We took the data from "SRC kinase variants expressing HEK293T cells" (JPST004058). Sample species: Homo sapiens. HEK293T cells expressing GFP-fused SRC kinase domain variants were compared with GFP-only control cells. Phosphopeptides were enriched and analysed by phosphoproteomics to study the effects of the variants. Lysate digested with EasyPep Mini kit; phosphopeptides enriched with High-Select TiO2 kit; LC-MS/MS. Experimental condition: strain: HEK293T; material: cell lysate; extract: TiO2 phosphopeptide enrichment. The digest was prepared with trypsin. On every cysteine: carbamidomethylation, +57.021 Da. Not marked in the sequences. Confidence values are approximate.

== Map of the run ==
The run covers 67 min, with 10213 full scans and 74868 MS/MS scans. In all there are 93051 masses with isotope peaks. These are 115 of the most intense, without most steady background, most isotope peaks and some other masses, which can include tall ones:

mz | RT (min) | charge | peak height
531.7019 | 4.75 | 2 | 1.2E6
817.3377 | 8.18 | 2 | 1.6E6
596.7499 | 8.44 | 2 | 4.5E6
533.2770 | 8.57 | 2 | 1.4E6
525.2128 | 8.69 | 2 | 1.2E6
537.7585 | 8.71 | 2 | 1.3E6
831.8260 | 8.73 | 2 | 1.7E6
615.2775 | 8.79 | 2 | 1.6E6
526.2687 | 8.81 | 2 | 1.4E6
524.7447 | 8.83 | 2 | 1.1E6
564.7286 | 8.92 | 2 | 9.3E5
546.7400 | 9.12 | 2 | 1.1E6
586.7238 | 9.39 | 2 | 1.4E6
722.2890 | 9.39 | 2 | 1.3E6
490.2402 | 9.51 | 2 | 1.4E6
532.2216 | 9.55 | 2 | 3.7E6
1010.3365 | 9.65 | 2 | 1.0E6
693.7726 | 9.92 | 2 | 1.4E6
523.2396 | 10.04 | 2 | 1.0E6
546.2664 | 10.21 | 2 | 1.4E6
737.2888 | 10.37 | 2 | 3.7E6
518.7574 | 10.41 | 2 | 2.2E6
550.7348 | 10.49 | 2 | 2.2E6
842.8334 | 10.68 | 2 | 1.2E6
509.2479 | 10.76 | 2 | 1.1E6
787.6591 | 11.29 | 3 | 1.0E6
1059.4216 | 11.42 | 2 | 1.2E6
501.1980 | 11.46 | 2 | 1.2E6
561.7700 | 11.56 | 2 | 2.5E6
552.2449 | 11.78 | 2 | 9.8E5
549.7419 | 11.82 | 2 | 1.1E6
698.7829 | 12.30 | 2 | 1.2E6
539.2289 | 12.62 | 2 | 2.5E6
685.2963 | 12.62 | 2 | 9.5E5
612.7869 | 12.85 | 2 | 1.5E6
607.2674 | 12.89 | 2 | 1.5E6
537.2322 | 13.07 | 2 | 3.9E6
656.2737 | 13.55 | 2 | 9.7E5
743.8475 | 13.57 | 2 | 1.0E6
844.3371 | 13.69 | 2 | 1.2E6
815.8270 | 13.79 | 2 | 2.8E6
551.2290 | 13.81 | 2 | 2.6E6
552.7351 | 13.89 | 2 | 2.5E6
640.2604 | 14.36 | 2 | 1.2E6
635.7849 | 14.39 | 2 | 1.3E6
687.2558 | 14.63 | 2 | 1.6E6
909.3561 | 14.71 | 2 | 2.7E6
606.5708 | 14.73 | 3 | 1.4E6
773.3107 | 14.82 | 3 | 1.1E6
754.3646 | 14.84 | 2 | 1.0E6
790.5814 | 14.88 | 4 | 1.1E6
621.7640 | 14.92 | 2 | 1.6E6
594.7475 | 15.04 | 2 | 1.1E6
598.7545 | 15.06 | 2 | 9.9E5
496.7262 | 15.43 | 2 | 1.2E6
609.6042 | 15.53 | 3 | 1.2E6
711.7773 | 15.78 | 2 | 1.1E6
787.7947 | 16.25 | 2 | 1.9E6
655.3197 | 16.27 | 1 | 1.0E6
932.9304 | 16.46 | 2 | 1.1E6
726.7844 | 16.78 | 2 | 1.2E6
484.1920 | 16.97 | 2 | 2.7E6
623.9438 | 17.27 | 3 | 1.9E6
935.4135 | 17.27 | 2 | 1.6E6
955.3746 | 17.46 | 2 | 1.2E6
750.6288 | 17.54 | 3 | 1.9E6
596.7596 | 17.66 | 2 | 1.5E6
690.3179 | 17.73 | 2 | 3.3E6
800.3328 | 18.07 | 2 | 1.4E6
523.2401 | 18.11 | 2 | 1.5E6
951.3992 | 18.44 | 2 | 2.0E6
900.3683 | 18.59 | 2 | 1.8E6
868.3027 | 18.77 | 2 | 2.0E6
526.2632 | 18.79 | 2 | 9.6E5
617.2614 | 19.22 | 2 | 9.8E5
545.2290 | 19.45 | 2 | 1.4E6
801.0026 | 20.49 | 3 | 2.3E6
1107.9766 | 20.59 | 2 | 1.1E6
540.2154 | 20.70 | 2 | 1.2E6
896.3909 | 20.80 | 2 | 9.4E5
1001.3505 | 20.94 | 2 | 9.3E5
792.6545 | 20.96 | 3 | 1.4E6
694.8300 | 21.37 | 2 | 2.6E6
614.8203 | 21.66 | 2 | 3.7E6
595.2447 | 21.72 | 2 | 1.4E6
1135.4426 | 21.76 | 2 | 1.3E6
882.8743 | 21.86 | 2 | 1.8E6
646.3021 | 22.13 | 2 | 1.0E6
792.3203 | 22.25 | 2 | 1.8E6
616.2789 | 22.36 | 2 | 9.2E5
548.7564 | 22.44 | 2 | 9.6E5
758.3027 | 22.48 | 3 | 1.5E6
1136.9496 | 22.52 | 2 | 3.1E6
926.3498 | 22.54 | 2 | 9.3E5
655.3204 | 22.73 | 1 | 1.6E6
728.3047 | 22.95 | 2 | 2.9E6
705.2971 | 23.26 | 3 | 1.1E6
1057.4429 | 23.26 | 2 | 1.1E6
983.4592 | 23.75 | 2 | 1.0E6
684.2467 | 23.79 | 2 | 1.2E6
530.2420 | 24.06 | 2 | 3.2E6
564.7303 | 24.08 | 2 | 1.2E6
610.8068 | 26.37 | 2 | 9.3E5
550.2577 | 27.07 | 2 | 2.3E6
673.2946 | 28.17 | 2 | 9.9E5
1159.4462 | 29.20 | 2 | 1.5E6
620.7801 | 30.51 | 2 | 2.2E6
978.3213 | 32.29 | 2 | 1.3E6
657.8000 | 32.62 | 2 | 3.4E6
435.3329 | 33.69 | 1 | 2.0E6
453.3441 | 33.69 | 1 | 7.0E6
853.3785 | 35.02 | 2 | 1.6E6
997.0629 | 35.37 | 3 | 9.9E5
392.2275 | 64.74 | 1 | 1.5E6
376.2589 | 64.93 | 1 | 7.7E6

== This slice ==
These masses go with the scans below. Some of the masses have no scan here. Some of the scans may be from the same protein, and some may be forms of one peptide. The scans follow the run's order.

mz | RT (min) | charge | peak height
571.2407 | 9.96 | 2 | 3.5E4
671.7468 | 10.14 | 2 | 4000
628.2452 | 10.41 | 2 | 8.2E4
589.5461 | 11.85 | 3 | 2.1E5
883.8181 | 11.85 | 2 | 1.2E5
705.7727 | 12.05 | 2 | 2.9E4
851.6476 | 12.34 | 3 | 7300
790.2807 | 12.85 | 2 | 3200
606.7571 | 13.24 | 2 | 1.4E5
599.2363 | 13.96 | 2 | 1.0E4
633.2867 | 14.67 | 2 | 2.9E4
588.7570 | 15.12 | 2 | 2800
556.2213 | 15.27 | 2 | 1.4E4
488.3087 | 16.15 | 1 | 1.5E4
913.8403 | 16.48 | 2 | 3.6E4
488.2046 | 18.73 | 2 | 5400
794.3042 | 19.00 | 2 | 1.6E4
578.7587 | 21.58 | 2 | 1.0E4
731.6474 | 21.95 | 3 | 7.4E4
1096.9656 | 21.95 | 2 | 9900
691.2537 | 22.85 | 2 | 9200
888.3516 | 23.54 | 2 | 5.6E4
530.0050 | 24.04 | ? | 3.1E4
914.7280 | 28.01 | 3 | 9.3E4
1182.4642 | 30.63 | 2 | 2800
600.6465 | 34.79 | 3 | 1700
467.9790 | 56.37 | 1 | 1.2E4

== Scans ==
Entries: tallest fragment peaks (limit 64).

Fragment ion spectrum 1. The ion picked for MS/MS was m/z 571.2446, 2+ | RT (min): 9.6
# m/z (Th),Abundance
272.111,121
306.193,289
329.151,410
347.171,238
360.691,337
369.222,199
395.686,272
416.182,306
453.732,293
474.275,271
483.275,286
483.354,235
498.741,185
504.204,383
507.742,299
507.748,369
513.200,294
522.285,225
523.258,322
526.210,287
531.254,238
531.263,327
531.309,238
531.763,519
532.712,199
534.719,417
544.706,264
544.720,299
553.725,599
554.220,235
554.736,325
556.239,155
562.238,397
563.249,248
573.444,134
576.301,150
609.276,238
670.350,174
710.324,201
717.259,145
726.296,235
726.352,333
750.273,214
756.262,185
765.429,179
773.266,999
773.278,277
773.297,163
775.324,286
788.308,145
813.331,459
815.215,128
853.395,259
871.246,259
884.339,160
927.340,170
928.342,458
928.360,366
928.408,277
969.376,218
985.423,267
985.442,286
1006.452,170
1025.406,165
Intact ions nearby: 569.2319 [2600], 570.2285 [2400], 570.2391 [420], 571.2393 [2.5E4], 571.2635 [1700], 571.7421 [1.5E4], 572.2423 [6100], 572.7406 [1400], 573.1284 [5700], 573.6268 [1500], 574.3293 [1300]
Fragment assignments: y3 = 369.222; y5 = 483.275; y6 = 726.296; y7 = 813.331; y8 = 928.360; b3 = 329.151; b4 = 416.182; b7 = 773.266; prec-H2O++ = 562.238
Candidate: GRDSY(ph)GGPPR
How sure: 99%
Could also be: none

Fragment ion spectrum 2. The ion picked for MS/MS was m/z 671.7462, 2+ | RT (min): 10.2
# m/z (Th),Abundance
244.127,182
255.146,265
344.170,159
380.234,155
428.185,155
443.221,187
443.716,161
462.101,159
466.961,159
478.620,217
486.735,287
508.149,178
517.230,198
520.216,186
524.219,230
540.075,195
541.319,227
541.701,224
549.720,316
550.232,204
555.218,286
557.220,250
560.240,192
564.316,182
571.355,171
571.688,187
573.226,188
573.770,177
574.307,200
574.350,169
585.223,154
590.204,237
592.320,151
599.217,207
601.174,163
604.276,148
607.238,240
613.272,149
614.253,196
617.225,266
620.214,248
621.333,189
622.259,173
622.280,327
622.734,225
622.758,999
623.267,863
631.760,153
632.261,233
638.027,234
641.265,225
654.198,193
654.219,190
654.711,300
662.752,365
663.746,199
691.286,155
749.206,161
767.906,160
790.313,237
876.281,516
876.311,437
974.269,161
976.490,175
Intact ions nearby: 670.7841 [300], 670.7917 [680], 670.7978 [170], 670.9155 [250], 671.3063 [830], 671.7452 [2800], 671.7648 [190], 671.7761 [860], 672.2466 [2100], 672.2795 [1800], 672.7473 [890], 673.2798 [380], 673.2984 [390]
Fragment assignments: b9 = 974.269; y2-NH3 = 255.146; y6-H3PO4 = 592.320; b6-H3PO4 = 555.218; b9-H3PO4 = 876.281; prec-H3PO4++ = 622.758; prec-H2O++ = 662.752
Candidate: SSSSHS(ph)PGS(ph)PPR
How sure: 50%
Could also be: none

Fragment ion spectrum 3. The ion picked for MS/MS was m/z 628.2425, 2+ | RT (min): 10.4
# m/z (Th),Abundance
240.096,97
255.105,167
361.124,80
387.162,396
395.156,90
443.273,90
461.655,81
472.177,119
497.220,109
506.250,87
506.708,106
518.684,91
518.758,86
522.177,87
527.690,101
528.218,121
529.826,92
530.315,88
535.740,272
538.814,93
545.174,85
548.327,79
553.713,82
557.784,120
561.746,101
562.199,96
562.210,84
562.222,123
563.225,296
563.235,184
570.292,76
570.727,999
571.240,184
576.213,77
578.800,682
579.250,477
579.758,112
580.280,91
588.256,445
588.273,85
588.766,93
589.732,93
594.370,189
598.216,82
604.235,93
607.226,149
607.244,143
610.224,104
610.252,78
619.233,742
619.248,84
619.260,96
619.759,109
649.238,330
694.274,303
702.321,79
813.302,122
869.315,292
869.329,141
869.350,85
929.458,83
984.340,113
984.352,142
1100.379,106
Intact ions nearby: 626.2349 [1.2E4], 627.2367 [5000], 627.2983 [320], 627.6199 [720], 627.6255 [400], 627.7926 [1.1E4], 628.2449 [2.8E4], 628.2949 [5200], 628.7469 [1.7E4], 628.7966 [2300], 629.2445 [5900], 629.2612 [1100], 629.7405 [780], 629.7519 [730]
Fragment assignments: y4 = 562.199; y5 = 649.238; y7 = 869.315; y8 = 984.340; y9++ = 570.727; b3 = 387.162; b5 = 607.244; b6 = 694.274; y4-NH3 = 545.174; y9-NH3++ = 562.210; b2-NH3 = 255.105; prec-H3PO4++ = 579.250; prec-H2O++ = 619.233
Candidate: DRDGYSY(ph)GSR
How sure: 95%
Could also be: none

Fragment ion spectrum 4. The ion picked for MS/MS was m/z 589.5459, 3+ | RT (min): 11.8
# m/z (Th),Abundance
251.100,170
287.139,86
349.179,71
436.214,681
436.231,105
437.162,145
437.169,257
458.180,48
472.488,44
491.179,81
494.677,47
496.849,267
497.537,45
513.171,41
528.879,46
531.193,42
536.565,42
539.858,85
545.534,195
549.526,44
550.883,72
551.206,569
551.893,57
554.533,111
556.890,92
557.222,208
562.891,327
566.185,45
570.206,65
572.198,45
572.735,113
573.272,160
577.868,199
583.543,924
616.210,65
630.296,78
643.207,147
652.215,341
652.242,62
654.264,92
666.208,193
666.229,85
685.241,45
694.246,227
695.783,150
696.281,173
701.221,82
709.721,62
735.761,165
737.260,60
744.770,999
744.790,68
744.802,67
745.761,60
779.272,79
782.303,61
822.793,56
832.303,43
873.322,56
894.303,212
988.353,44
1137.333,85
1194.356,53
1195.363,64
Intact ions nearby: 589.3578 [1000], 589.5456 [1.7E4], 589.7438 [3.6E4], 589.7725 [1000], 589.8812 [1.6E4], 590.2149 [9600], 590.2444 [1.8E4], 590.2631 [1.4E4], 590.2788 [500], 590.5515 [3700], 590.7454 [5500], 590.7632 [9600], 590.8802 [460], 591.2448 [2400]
Fragment assignments: y3 = 349.179; y4 = 436.214; y5 = 573.272; y5++ = 287.139; y6 = 630.296; y7 = 873.322; y7++ = 437.169; y8 = 988.353; y8++ = 494.677; y9++ = 572.735; y10++ = 694.246; y11++ = 744.770; y11+++ = 496.849; y12+++ = 551.206; b5 = 779.272; b6 = 894.303; b7 = 1137.333; b8 = 1194.356; b9++ = 666.208; b10++ = 709.721; y10-H2O++ = 685.241; y11-H2O++ = 735.761; b10-NH3++ = 701.221; a2 = 251.100; prec-H3PO4+++ = 556.890; prec-H2O+++ = 583.543; int(TY(ph)RD) = 616.210; b8 isotope = 1195.363
Candidate: DYTY(ph)RDY(ph)GHSSSR
How sure: 90%
Could also be: DYT(ph)YRDY(ph)GHSSSR (5%)

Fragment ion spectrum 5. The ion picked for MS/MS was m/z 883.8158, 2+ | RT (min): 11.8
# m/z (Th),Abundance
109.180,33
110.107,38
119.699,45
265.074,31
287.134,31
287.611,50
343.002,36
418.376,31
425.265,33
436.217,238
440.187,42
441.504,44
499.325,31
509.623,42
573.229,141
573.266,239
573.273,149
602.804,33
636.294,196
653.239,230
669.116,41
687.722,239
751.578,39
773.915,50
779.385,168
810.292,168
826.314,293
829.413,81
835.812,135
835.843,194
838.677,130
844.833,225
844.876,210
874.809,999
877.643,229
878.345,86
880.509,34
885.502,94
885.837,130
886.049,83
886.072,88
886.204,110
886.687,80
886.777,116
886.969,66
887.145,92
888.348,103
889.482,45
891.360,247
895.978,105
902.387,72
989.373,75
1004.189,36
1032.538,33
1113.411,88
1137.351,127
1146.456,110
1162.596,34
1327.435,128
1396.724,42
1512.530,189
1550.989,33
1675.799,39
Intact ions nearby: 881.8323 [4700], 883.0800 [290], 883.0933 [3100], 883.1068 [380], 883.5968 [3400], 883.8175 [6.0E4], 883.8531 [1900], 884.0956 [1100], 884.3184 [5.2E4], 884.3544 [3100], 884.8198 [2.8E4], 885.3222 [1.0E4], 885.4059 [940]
Fragment assignments: y4 = 436.217; y5 = 573.273; y12++ = 826.314; b7 = 1137.351; prec-H2O++ = 874.809
Candidate: DY(ph)TYRDY(ph)GHSSSR
How sure: 30%
Could also be: DY(ph)TY(ph)RDYGHSSSR (25%); DYTY(ph)RDY(ph)GHSSSR (25%)

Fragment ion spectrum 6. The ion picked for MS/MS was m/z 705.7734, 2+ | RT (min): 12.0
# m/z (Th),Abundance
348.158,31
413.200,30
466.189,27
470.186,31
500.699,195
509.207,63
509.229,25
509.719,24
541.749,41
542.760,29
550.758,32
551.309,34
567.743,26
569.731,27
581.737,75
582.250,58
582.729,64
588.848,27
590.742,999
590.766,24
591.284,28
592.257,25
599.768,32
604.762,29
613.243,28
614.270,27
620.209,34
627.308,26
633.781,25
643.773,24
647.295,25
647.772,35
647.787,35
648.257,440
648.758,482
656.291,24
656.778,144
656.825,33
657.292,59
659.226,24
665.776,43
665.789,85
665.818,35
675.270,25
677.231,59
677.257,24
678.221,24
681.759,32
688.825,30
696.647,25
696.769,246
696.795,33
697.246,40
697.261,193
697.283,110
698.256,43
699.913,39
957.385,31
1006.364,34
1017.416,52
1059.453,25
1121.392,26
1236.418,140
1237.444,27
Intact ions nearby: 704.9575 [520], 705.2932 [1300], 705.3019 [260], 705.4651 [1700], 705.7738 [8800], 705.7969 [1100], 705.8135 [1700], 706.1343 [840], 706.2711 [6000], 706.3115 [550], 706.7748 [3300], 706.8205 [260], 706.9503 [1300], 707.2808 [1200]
Fragment assignments: y4 = 620.209; y5 = 677.231; y8 = 1017.416; y8++ = 509.207; y9++ = 590.742; y10++ = 648.257; b9 = 1121.392; b10 = 1236.418; y8-NH3++ = 500.699; y9-H2O++ = 581.737; prec-H3PO4++ = 656.778; prec-H2O++ = 696.769; prec-NH3++ = 697.261; int(YPS) = 348.158; y10++ isotope = 648.758
Candidate: DDYPSRGY(ph)SDR
How sure: 80%
Could also be: DDYPSRGYS(ph)DR (15%)

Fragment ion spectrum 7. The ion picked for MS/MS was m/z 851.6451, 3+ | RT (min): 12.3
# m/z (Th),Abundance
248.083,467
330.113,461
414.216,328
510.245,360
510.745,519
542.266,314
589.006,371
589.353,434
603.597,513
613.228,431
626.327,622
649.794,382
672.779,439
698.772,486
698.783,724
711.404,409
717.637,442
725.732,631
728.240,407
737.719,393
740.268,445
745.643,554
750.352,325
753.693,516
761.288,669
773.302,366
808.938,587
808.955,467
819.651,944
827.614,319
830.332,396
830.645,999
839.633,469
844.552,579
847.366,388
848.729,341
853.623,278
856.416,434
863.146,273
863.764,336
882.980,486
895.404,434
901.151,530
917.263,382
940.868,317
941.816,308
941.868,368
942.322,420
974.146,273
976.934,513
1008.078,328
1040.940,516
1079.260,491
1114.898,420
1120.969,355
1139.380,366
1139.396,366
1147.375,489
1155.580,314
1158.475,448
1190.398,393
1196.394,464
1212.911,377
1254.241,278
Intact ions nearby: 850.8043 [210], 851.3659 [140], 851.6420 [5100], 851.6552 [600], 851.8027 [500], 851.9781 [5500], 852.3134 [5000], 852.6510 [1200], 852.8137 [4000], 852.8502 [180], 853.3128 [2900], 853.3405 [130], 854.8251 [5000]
Fragment assignments: y4 = 542.266; y7 = 856.416; y18++ = 1139.396; y19++ = 1212.911; b10 = 1196.394; b15++ = 941.816; b18++ = 1139.380; b15++ isotope = 942.322
Candidate: KM(ox)SDDEDDDEEEY(ph)GKEEHEK
How sure: 70%
Could also be: KM(ox)S(ph)DDEDDDEEEYGKEEHEK (20%)

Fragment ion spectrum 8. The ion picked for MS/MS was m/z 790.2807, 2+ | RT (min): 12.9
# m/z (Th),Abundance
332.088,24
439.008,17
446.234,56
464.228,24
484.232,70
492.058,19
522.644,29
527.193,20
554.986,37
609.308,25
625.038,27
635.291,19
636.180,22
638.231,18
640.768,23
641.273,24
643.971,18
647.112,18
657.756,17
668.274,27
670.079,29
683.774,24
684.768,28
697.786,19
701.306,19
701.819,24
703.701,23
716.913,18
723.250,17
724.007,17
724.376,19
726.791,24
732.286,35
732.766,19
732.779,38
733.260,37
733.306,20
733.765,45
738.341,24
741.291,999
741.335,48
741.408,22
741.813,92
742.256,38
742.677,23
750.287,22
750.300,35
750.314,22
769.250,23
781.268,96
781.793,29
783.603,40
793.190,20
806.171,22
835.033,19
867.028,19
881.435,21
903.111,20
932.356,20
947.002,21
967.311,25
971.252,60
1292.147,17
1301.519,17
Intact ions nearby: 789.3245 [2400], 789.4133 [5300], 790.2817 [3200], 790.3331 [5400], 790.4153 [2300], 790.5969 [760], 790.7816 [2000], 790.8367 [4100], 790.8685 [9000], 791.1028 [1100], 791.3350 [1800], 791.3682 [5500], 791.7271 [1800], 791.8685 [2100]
Fragment assignments: y4 = 446.234; y8++ = 484.232; y11++ = 732.766; b7 = 971.252; y11-H3PO4++ = 683.774; prec-H3PO4++ = 741.291; prec-H2O++ = 781.268
Candidate: DS(ph)Y(ph)SSRDYPSSR
How sure: 30%
Could also be: DS(ph)YS(ph)SRDYPSSR (25%); DSY(ph)S(ph)SRDYPSSR (25%)

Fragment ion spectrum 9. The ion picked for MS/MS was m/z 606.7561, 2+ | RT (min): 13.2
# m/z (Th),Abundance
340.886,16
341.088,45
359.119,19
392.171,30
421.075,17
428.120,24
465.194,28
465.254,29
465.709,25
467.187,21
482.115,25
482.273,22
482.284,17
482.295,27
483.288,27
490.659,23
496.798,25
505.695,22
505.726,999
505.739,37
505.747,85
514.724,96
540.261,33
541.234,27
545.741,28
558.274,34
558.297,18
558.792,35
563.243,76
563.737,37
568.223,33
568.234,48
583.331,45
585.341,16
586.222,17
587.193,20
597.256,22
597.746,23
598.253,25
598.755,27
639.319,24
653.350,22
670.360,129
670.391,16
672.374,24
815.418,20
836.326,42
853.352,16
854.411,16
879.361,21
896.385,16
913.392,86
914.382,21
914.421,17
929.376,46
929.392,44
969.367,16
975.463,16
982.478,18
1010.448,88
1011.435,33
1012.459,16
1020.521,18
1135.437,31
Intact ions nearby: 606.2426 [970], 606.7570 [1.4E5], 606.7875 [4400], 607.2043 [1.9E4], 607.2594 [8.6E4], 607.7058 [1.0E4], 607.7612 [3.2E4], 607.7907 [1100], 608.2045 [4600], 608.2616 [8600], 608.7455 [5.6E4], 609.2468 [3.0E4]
Fragment assignments: y4 = 482.284; y5 = 583.331; y6 = 670.360; y7 = 913.392; y8 = 1010.448; y8++ = 505.726; y9++ = 563.243; y4-NH3 = 465.254; prec-H2O++ = 597.746; int(PY(ph)) = 341.088; int(PY(ph)S) = 428.120; prec-H2O++ isotope = 598.253; prec-H2O++ 2nd isotope = 598.755
Candidate: SDPY(ph)STGHLR
How sure: 99%
Could also be: none

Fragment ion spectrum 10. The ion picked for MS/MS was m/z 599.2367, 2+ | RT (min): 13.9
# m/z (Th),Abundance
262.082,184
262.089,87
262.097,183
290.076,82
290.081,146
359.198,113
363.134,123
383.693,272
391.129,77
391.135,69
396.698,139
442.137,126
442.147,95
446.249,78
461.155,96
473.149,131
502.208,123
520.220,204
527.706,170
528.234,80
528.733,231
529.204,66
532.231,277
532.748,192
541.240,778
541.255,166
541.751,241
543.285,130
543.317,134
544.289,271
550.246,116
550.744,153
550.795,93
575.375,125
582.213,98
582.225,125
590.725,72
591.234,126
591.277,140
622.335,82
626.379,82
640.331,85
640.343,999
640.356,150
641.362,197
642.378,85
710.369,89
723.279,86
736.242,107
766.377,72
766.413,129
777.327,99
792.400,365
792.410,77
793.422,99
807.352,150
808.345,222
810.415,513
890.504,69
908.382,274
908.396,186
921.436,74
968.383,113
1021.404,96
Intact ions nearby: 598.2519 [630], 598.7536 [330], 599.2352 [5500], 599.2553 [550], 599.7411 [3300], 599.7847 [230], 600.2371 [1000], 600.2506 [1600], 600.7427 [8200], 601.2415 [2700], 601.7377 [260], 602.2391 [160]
Fragment assignments: y3 = 359.198; y5 = 543.285; y6 = 640.343; y7 = 807.352; y8 = 908.382; b2 = 290.081; b3 = 391.129; y6-H2O = 622.335; y8-H3PO4 = 810.415; a2 = 262.082; a3 = 363.134; prec-H3PO4++ = 550.246; prec-NH3++ = 590.725; prec-H3PO4++ isotope = 550.744
Candidate: CETS(ph)PPSSPR
How sure: 99%
Could also be: none

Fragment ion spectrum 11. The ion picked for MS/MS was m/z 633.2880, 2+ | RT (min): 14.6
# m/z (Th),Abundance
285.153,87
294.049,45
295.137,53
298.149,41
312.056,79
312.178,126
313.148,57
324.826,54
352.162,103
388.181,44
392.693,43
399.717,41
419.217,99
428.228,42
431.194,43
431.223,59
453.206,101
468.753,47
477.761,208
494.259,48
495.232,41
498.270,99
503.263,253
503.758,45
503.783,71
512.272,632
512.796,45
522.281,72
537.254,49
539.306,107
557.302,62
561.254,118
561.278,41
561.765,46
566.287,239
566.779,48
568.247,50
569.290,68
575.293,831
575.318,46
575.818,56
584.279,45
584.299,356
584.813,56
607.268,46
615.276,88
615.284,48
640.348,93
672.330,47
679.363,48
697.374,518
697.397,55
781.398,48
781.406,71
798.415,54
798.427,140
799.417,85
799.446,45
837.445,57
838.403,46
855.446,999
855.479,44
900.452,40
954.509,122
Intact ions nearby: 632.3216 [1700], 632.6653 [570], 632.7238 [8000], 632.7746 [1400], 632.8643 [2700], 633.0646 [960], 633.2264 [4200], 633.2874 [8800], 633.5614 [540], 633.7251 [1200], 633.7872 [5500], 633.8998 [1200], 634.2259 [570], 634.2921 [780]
Fragment assignments: y2 = 312.178; y4 = 539.306; y5 = 640.348; y6 = 697.374; y7 = 798.427; y7++ = 399.717; y8 = 855.446; y8++ = 428.228; y9 = 954.509; y9++ = 477.761; y10++ = 561.254; b3 = 312.056; y4-NH3 = 522.281; y6-H2O = 679.363; y7-NH3 = 781.398; y8-H2O = 837.445; y8-NH3 = 838.403; y8-H2O++ = 419.217; y9-H2O++ = 468.753; y10-H3PO4++ = 512.272; b3-H2O = 294.049; b4-H3PO4 = 313.148; prec-H3PO4++ = 584.299
Candidate: GSS(ph)VGTGTNLHR
How sure: 98%
Could also be: none

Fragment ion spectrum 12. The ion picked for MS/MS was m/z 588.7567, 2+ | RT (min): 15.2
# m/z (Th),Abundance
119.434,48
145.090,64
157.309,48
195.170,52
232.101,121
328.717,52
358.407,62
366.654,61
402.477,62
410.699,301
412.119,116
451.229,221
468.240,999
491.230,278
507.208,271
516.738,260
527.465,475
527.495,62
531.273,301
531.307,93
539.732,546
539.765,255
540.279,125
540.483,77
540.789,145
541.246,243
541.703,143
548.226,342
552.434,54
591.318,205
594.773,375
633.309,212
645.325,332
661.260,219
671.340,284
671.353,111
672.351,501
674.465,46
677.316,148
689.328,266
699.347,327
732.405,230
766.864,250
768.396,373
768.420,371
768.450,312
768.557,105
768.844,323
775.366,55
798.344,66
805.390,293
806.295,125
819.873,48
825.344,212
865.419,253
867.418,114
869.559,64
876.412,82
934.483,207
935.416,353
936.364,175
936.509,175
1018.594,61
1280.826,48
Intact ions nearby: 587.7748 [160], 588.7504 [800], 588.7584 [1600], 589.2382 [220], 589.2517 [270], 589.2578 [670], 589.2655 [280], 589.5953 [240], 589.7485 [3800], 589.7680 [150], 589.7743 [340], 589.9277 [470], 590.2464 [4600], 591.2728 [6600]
Fragment assignments: y6 = 671.353; y7 = 768.396; y8 = 935.416; y9++ = 516.738; y9-H3PO4 = 934.483; b7-H3PO4 = 633.309; prec-H3PO4++ = 539.765
Candidate: GSPS(ph)PPQAEAR
How sure: 70%
Could also be: none

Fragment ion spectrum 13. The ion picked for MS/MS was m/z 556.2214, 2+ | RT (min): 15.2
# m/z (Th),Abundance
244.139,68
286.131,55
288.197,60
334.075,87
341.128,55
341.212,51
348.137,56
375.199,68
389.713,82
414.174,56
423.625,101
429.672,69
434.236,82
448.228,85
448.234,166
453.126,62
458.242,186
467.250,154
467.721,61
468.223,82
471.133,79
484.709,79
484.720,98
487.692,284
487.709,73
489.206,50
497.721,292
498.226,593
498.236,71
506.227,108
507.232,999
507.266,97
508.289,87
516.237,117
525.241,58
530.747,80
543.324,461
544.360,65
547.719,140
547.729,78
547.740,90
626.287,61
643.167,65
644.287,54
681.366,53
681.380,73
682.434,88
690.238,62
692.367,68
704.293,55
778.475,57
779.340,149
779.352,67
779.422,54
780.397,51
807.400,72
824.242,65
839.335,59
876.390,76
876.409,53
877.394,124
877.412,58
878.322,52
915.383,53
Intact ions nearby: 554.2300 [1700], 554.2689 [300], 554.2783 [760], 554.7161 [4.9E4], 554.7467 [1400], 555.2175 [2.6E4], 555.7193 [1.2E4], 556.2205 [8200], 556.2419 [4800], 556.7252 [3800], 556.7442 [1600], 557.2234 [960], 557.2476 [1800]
Fragment assignments: y5 = 543.324; y8++ = 487.692; b7 = 824.242; y7-H3PO4 = 779.340; y8-H3PO4 = 876.390; b4-H3PO4 = 471.133; b8-H3PO4 = 839.335; prec-H3PO4++ = 507.232
Candidate: HPS(ph)S(ph)PSALR
How sure: 98%
Could also be: none

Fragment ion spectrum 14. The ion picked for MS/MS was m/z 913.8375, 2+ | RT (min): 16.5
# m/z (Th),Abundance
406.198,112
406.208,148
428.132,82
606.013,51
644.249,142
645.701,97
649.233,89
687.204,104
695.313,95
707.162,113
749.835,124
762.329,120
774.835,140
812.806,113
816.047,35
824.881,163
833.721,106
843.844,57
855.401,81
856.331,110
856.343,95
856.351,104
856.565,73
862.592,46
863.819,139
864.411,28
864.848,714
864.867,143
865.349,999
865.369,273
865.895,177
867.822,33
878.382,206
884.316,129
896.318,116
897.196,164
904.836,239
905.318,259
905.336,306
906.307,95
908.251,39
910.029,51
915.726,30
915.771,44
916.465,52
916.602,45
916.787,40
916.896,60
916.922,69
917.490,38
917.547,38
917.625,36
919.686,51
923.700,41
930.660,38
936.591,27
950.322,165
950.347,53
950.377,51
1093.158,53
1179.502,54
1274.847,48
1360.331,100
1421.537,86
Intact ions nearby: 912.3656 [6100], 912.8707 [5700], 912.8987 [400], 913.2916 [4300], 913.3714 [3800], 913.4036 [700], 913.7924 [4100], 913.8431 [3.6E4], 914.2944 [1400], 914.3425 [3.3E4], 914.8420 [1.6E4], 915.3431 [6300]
Fragment assignments: y4 = 406.208; y5 = 649.233; y6 = 762.329; y10++ = 644.249; y13++ = 812.806; y14++ = 856.331; b8 = 950.322; prec-H3PO4++ = 864.848; prec-H2O++ = 904.836; prec-NH3++ = 905.318; prec-H3PO4++ isotope = 865.349; prec-H2O++ isotope = 905.336
Candidate: DSYSSSRS(ph)DLY(ph)SSGR
How sure: 45%
Could also be: DSY(ph)SSSRSDLY(ph)SSGR (15%); DSYSSS(ph)RSDLY(ph)SSGR (15%); DSYSS(ph)SRSDLY(ph)SSGR (5%)

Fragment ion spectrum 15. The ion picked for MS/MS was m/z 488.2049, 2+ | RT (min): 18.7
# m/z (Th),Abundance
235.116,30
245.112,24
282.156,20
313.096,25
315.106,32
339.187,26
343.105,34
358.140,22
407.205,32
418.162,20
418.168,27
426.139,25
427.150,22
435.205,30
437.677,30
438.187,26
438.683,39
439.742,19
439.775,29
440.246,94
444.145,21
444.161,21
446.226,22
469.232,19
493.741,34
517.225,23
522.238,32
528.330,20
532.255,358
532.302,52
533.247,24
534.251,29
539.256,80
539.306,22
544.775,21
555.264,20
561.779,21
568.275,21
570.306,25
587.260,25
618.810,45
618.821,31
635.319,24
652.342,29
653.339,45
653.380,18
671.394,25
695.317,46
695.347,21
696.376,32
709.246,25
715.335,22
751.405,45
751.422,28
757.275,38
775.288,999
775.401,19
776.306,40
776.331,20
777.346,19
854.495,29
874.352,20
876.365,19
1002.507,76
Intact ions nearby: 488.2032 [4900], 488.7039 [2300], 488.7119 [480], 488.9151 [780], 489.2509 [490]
Fragment assignments: y3 = 435.205; y4 = 532.255; y5 = 775.288; y6 = 874.352; y6++ = 437.677; b3 = 444.161; y3-NH3 = 418.168; y5-H2O = 757.275; b3-H2O = 426.139; int(VY(ph)) = 343.105
Candidate: TVY(ph)PMER
How sure: 98%
Could also be: none

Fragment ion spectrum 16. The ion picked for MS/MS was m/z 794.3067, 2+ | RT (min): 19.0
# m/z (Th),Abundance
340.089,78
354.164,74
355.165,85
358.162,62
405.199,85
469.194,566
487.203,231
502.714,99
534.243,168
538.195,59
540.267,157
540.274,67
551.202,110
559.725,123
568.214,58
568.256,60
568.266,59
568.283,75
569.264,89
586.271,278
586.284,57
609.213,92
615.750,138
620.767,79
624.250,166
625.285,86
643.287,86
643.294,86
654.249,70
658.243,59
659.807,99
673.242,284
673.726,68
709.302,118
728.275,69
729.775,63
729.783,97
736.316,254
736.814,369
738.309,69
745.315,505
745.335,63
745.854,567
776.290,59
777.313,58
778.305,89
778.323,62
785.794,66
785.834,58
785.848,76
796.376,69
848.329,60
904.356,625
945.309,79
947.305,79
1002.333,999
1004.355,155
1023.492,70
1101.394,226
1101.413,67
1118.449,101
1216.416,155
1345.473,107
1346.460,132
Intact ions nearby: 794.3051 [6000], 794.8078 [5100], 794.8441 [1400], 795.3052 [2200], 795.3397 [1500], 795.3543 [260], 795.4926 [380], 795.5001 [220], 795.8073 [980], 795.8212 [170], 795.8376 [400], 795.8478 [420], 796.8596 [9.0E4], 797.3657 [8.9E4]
Fragment assignments: y3 = 405.199; y4 = 534.243; y6 = 778.305; y7 = 945.309; y8 = 1002.333; y9 = 1101.394; y9++ = 551.202; y10 = 1216.416; y11 = 1345.473; y11++ = 673.242; y12++ = 729.783; b4 = 487.203; b5 = 586.271; b6 = 643.294; y8-H3PO4 = 904.356; y10-H3PO4 = 1118.449; y10-H3PO4++ = 559.725; y11-H3PO4++ = 624.250; b3-H2O = 354.164; b4-H2O = 469.194; b5-H2O = 568.266; b6-H2O = 625.285; prec-H3PO4++ = 745.315; prec-NH3++ = 785.794; int(IED) = 358.162
Candidate: EIEDVGS(ph)DEEEEK
How sure: 99%
Could also be: none

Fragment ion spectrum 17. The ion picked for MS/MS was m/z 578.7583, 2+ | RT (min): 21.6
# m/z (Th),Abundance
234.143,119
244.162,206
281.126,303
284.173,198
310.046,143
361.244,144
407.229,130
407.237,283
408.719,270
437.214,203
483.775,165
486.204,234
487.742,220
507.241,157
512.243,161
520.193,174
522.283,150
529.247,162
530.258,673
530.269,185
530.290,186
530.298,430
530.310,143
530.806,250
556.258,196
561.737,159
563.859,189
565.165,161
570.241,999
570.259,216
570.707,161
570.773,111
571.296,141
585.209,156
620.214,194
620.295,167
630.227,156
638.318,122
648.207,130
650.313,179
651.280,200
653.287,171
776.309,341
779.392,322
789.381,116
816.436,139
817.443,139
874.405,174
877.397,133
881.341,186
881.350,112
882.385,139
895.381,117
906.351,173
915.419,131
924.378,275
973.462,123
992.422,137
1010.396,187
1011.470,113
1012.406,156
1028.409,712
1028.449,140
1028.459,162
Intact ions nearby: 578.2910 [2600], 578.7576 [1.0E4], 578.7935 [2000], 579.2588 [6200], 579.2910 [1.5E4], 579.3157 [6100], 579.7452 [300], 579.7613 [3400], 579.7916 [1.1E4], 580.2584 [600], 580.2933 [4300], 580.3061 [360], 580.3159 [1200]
Fragment assignments: y2 = 234.143; y5 = 638.318; y6 = 881.341; y7 = 1028.409; b5 = 776.309; b7 = 1010.396; y5-H2O = 620.295; b4-H2O = 630.227; b6-NH3 = 906.351; prec-NH3++ = 570.241; int(FY(ph)EQ) = 648.207
Candidate: KFY(ph)EQFSK
How sure: 99%
Could also be: none

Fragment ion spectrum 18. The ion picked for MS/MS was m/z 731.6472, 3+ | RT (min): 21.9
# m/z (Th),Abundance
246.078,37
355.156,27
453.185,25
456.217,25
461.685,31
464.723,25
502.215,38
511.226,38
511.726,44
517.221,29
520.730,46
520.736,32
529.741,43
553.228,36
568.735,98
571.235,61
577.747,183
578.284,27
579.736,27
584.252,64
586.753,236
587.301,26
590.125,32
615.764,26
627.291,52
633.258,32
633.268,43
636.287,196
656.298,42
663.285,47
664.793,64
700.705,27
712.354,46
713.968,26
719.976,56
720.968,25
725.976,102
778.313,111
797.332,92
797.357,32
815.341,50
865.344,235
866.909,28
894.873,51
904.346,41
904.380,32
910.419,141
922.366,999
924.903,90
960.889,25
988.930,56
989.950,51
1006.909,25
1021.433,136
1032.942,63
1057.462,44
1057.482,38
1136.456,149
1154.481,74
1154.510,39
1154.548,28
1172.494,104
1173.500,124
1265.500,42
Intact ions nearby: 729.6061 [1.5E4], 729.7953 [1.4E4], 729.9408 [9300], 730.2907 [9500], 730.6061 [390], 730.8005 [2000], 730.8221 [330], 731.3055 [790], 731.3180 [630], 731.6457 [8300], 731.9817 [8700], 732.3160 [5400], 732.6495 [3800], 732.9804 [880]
Fragment assignments: y5 = 663.285; y6 = 778.313; y7 = 865.344; y8 = 922.366; y8++ = 461.685; y9 = 1021.433; y9++ = 511.226; y10 = 1136.456; y10++ = 568.735; y11 = 1265.500; y11++ = 633.258; y17++ = 988.930; b7 = 815.341; b8++ = 464.723; b9 = 1057.462; b10 = 1172.494; b10++ = 586.753; b11++ = 636.287; b12++ = 664.793; b16++ = 894.873; y4-NH3 = 517.221; y8-H2O = 904.346; y9-H2O++ = 502.215; b5-H2O = 571.235; b7-H2O = 797.332; b8-H2O = 910.419; b9-NH3++ = 520.730; b10-H2O = 1154.481; b10-H2O++ = 577.747; b11-H2O++ = 627.291; prec-NH3+++ = 725.976; y9++ isotope = 511.726; b10 isotope = 1173.500
Candidate: ESEDKPEIEDVGSDEEEEK
How sure: 99%
Could also be: none

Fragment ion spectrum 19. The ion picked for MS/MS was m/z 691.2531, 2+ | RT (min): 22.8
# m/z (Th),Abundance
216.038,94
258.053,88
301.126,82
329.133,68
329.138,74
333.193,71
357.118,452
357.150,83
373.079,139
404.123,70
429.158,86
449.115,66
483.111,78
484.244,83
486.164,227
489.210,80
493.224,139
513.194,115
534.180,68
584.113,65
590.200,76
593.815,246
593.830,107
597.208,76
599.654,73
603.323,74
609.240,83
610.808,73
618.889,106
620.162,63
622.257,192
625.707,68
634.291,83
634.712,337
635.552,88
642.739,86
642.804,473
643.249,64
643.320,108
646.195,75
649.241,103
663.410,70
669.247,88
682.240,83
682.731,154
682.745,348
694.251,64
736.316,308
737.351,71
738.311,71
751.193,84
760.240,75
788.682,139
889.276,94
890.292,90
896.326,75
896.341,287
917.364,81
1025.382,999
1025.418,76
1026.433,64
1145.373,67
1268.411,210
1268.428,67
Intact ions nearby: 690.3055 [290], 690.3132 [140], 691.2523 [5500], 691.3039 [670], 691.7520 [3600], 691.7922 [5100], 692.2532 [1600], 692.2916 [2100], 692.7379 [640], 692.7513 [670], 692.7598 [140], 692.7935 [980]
Fragment assignments: y2 = 333.193; y3 = 493.224; y4 = 622.257; y5 = 736.316; y6 = 896.341; y7 = 1025.382; y7++ = 513.194; y8 = 1268.411; y8++ = 634.712; b2 = 357.118; b3 = 486.164; b4 = 646.195; b5 = 760.240; b6 = 889.276; y8-H2O++ = 625.707; prec-H2O++ = 682.240; prec-NH3++ = 682.745; int(Y(ph)E) = 373.079; int(ECN) = 404.123; int(NECW) = 590.200
Candidate: LY(ph)ECNECWK
How sure: 99%
Could also be: none

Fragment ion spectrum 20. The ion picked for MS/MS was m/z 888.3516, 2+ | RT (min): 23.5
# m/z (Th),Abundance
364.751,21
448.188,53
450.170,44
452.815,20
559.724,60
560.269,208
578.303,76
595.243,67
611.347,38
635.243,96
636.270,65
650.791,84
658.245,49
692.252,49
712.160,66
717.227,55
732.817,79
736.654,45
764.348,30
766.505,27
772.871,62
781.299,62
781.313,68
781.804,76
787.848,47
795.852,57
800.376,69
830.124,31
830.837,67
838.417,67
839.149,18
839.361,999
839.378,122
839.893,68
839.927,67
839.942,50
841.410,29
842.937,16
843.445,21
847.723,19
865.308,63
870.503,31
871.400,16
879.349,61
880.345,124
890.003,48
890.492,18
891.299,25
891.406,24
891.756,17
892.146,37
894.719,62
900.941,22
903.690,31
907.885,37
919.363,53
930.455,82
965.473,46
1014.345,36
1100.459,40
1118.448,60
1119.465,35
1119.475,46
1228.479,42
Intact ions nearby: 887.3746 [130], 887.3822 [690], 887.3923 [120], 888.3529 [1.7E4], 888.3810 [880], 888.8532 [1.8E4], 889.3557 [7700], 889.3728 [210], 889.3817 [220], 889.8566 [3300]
Fragment assignments: y5 = 635.243; y9 = 1118.448; y9++ = 559.724; y12++ = 781.299; y13++ = 830.837; b5 = 658.245; b5-H3PO4 = 560.269; prec-H3PO4++ = 839.361; prec-H2O++ = 879.349; y12++ isotope = 781.804
Candidate: DVYLS(ph)PRDDGY(ph)STK
How sure: 70%
Could also be: DVYLS(ph)PRDDGYS(ph)TK (10%); DVYLS(ph)PRDDGYST(ph)K (5%)

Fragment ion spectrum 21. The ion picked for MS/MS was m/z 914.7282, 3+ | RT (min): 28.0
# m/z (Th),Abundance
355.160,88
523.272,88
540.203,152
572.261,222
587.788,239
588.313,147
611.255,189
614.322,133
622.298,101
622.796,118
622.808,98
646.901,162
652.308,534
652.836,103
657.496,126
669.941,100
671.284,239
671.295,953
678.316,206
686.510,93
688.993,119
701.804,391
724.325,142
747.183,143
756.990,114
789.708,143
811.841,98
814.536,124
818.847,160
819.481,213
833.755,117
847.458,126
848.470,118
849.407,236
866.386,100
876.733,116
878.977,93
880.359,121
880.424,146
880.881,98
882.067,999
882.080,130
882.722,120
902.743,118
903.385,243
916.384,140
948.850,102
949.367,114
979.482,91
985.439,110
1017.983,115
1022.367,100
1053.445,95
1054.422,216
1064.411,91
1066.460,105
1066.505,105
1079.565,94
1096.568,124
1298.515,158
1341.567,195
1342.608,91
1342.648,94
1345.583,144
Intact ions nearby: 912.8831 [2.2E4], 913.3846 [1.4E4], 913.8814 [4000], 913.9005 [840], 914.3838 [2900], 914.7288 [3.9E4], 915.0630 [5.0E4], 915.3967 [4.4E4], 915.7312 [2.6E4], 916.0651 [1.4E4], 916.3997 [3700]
Fragment assignments: y4 = 540.203; y5 = 611.255; y6 = 724.325; y12 = 1341.567; y12++ = 671.295; b7 = 847.458; b9++ = 572.261; b14++ = 880.359; b18++ = 1066.460; b22++ = 1298.515; y12-H3PO4++ = 622.298; b9-H3PO4++ = 523.272; b10-H3PO4++ = 587.788; b11-H3PO4++ = 652.308; prec-H3PO4+++ = 882.067; y12-H3PO4++ isotope = 622.796
Candidate: HIKEEPLS(ph)EEEPCTSTAIAS(ph)PEK
How sure: 90%
Could also be: none

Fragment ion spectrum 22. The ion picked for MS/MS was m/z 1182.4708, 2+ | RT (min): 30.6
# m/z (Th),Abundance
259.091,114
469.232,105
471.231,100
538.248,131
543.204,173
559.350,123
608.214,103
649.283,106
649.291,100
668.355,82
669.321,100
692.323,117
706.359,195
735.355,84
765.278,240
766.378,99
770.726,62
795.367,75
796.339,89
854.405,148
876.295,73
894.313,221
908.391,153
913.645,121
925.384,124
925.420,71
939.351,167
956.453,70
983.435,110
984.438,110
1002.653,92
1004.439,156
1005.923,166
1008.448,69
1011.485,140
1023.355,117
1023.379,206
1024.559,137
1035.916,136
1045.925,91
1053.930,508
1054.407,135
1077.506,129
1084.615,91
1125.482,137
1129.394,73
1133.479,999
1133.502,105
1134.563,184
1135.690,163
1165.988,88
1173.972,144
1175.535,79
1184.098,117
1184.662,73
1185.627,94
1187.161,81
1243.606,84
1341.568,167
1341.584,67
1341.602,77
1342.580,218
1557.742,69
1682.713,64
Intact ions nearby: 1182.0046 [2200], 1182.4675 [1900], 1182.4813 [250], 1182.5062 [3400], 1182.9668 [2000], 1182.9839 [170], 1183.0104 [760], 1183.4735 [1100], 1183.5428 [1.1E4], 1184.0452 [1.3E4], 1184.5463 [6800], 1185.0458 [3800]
Fragment assignments: y7 = 795.367; y9 = 983.435; y12 = 1341.568; b2 = 259.091; b4 = 469.232; b6 = 765.278; b7 = 894.313; b8 = 1023.355; y12-H3PO4 = 1243.606; y16-H2O++ = 939.351; y18-H3PO4++ = 1004.439; b5-H3PO4 = 538.248; b7-H3PO4 = 796.339; b7-H2O = 876.295; b8-H3PO4 = 925.384; prec-H3PO4++ = 1133.479; prec-NH3++ = 1173.972; y9 isotope = 984.438; y12 isotope = 1342.580
Candidate: EEPLS(ph)EEEPCTSTAIAS(ph)PEK
How sure: 90%
Could also be: none

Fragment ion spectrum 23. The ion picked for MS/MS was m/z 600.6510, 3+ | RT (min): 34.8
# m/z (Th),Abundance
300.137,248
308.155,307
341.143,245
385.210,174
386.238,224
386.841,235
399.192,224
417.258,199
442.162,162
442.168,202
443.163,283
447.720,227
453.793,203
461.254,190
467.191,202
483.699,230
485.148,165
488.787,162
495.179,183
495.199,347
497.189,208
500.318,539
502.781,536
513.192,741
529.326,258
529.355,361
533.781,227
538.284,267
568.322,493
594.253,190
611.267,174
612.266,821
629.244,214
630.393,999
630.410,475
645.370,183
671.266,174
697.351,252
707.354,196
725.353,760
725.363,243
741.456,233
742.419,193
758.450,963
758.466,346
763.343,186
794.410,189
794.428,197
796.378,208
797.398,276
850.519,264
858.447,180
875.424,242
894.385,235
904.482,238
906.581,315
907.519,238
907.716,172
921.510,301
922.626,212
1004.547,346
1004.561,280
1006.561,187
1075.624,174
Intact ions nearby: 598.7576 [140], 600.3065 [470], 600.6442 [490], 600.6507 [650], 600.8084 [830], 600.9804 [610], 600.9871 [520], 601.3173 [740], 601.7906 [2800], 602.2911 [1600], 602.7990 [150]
Fragment assignments: y4 = 500.318; y6 = 794.410; y7 = 907.519; y8 = 1004.561; y8++ = 502.781; b3 = 341.143; b5 = 513.192; b6 = 612.266; b7 = 725.353; b8 = 796.378; y3-NH3 = 386.238; y8-H3PO4 = 906.581; y8-H3PO4++ = 453.793; b5-H2O = 495.179; b6-H2O = 594.253; b9-H2O = 875.424; a7 = 697.351; int(GDVI) = 385.210
Candidate: PQDGDVIAPLIT(ph)PQKK
How sure: 98%
Could also be: none

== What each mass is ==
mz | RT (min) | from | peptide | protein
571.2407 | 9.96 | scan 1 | GRDSY(ph)GGPPR | RBMX (or a close relative)
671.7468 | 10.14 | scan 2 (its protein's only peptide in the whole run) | SSSSHS(ph)PGS(ph)PPR (uncertain) | ATP7B, if the peptide is right (rests on one peptide)
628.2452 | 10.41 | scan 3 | DRDGYSY(ph)GSR | SRSF6
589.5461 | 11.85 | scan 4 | DYTY(ph)RDY(ph)GHSSSR (site uncertain) | RBMX (or a close relative)
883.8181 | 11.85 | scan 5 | DY(ph)TYRDY(ph)GHSSSR (only a guess) | RBMX (or a close relative), if the peptide is right
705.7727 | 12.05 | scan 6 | DDYPSRGY(ph)SDR (site uncertain) | RBMX
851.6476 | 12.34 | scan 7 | KM(ox)SDDEDDDEEEY(ph)GKEEHEK (site uncertain) | SUPT6H
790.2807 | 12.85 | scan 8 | DS(ph)Y(ph)SSRDYPSSR (only a guess) | RBMX (or a close relative), if the peptide is right
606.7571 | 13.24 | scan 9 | SDPY(ph)STGHLR | BRD4
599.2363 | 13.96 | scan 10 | CETS(ph)PPSSPR | PPFIA1 (or a close relative)
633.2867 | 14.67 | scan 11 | GSS(ph)VGTGTNLHR | PRKD1
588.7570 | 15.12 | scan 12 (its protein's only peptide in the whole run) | GSPS(ph)PPQAEAR (uncertain) | SHKBP1, if the peptide is right (rests on one peptide)
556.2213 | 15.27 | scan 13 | HPS(ph)S(ph)PSALR | SORBS3
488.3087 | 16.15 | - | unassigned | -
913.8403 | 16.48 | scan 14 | DSYSSSRS(ph)DLY(ph)SSGR (site uncertain) | RBMX
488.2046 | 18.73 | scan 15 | TVY(ph)PMER | LIMA1 (or a close relative)
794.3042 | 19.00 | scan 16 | EIEDVGS(ph)DEEEEK | HSP90AA1 (or a close relative)
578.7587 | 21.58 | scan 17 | KFY(ph)EQFSK | HSP90AA1
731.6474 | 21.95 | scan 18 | ESEDKPEIEDVGSDEEEEK | HSP90AA1
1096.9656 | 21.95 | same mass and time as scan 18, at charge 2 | ESEDKPEIEDVGSDEEEEK | HSP90AA1
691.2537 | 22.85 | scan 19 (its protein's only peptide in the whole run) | LY(ph)ECNECWK | ZNF620 (rests on one peptide)
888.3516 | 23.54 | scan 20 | DVYLS(ph)PRDDGY(ph)STK (site uncertain) | RBMX (or a close relative)
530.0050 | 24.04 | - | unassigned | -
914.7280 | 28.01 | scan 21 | HIKEEPLS(ph)EEEPCTSTAIAS(ph)PEK | NOP58
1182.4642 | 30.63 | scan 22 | EEPLS(ph)EEEPCTSTAIAS(ph)PEK | NOP58
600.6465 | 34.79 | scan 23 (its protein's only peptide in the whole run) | PQDGDVIAPLIT(ph)PQKK | SAMHD1 (rests on one peptide)
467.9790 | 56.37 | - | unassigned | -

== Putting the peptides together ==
- Scans 1, 4, 6, 14 and 20: 5 peptides of RNA-binding motif protein, X chromosome (RBMX, P38159). These scans cover residues 186-195, 204-217, 240-263 and 325-339 of its 391 residues. 3 of the peptides could also come from a close relative. Scans 5 and 8 may belong here too.
- Scans 16, 17 and 18: 3 peptides of Heat shock protein HSP 90-alpha (HSP90AA1, P07900). These scans cover residues 251-269 and 436-443 of its 732 residues. 1 of the peptides could also come from a close relative.
- Scans 21 and 22: 2 peptides of Nucleolar protein 58 (NOP58, Q9Y2X3). These scans cover residues 495-517 of its 529 residues.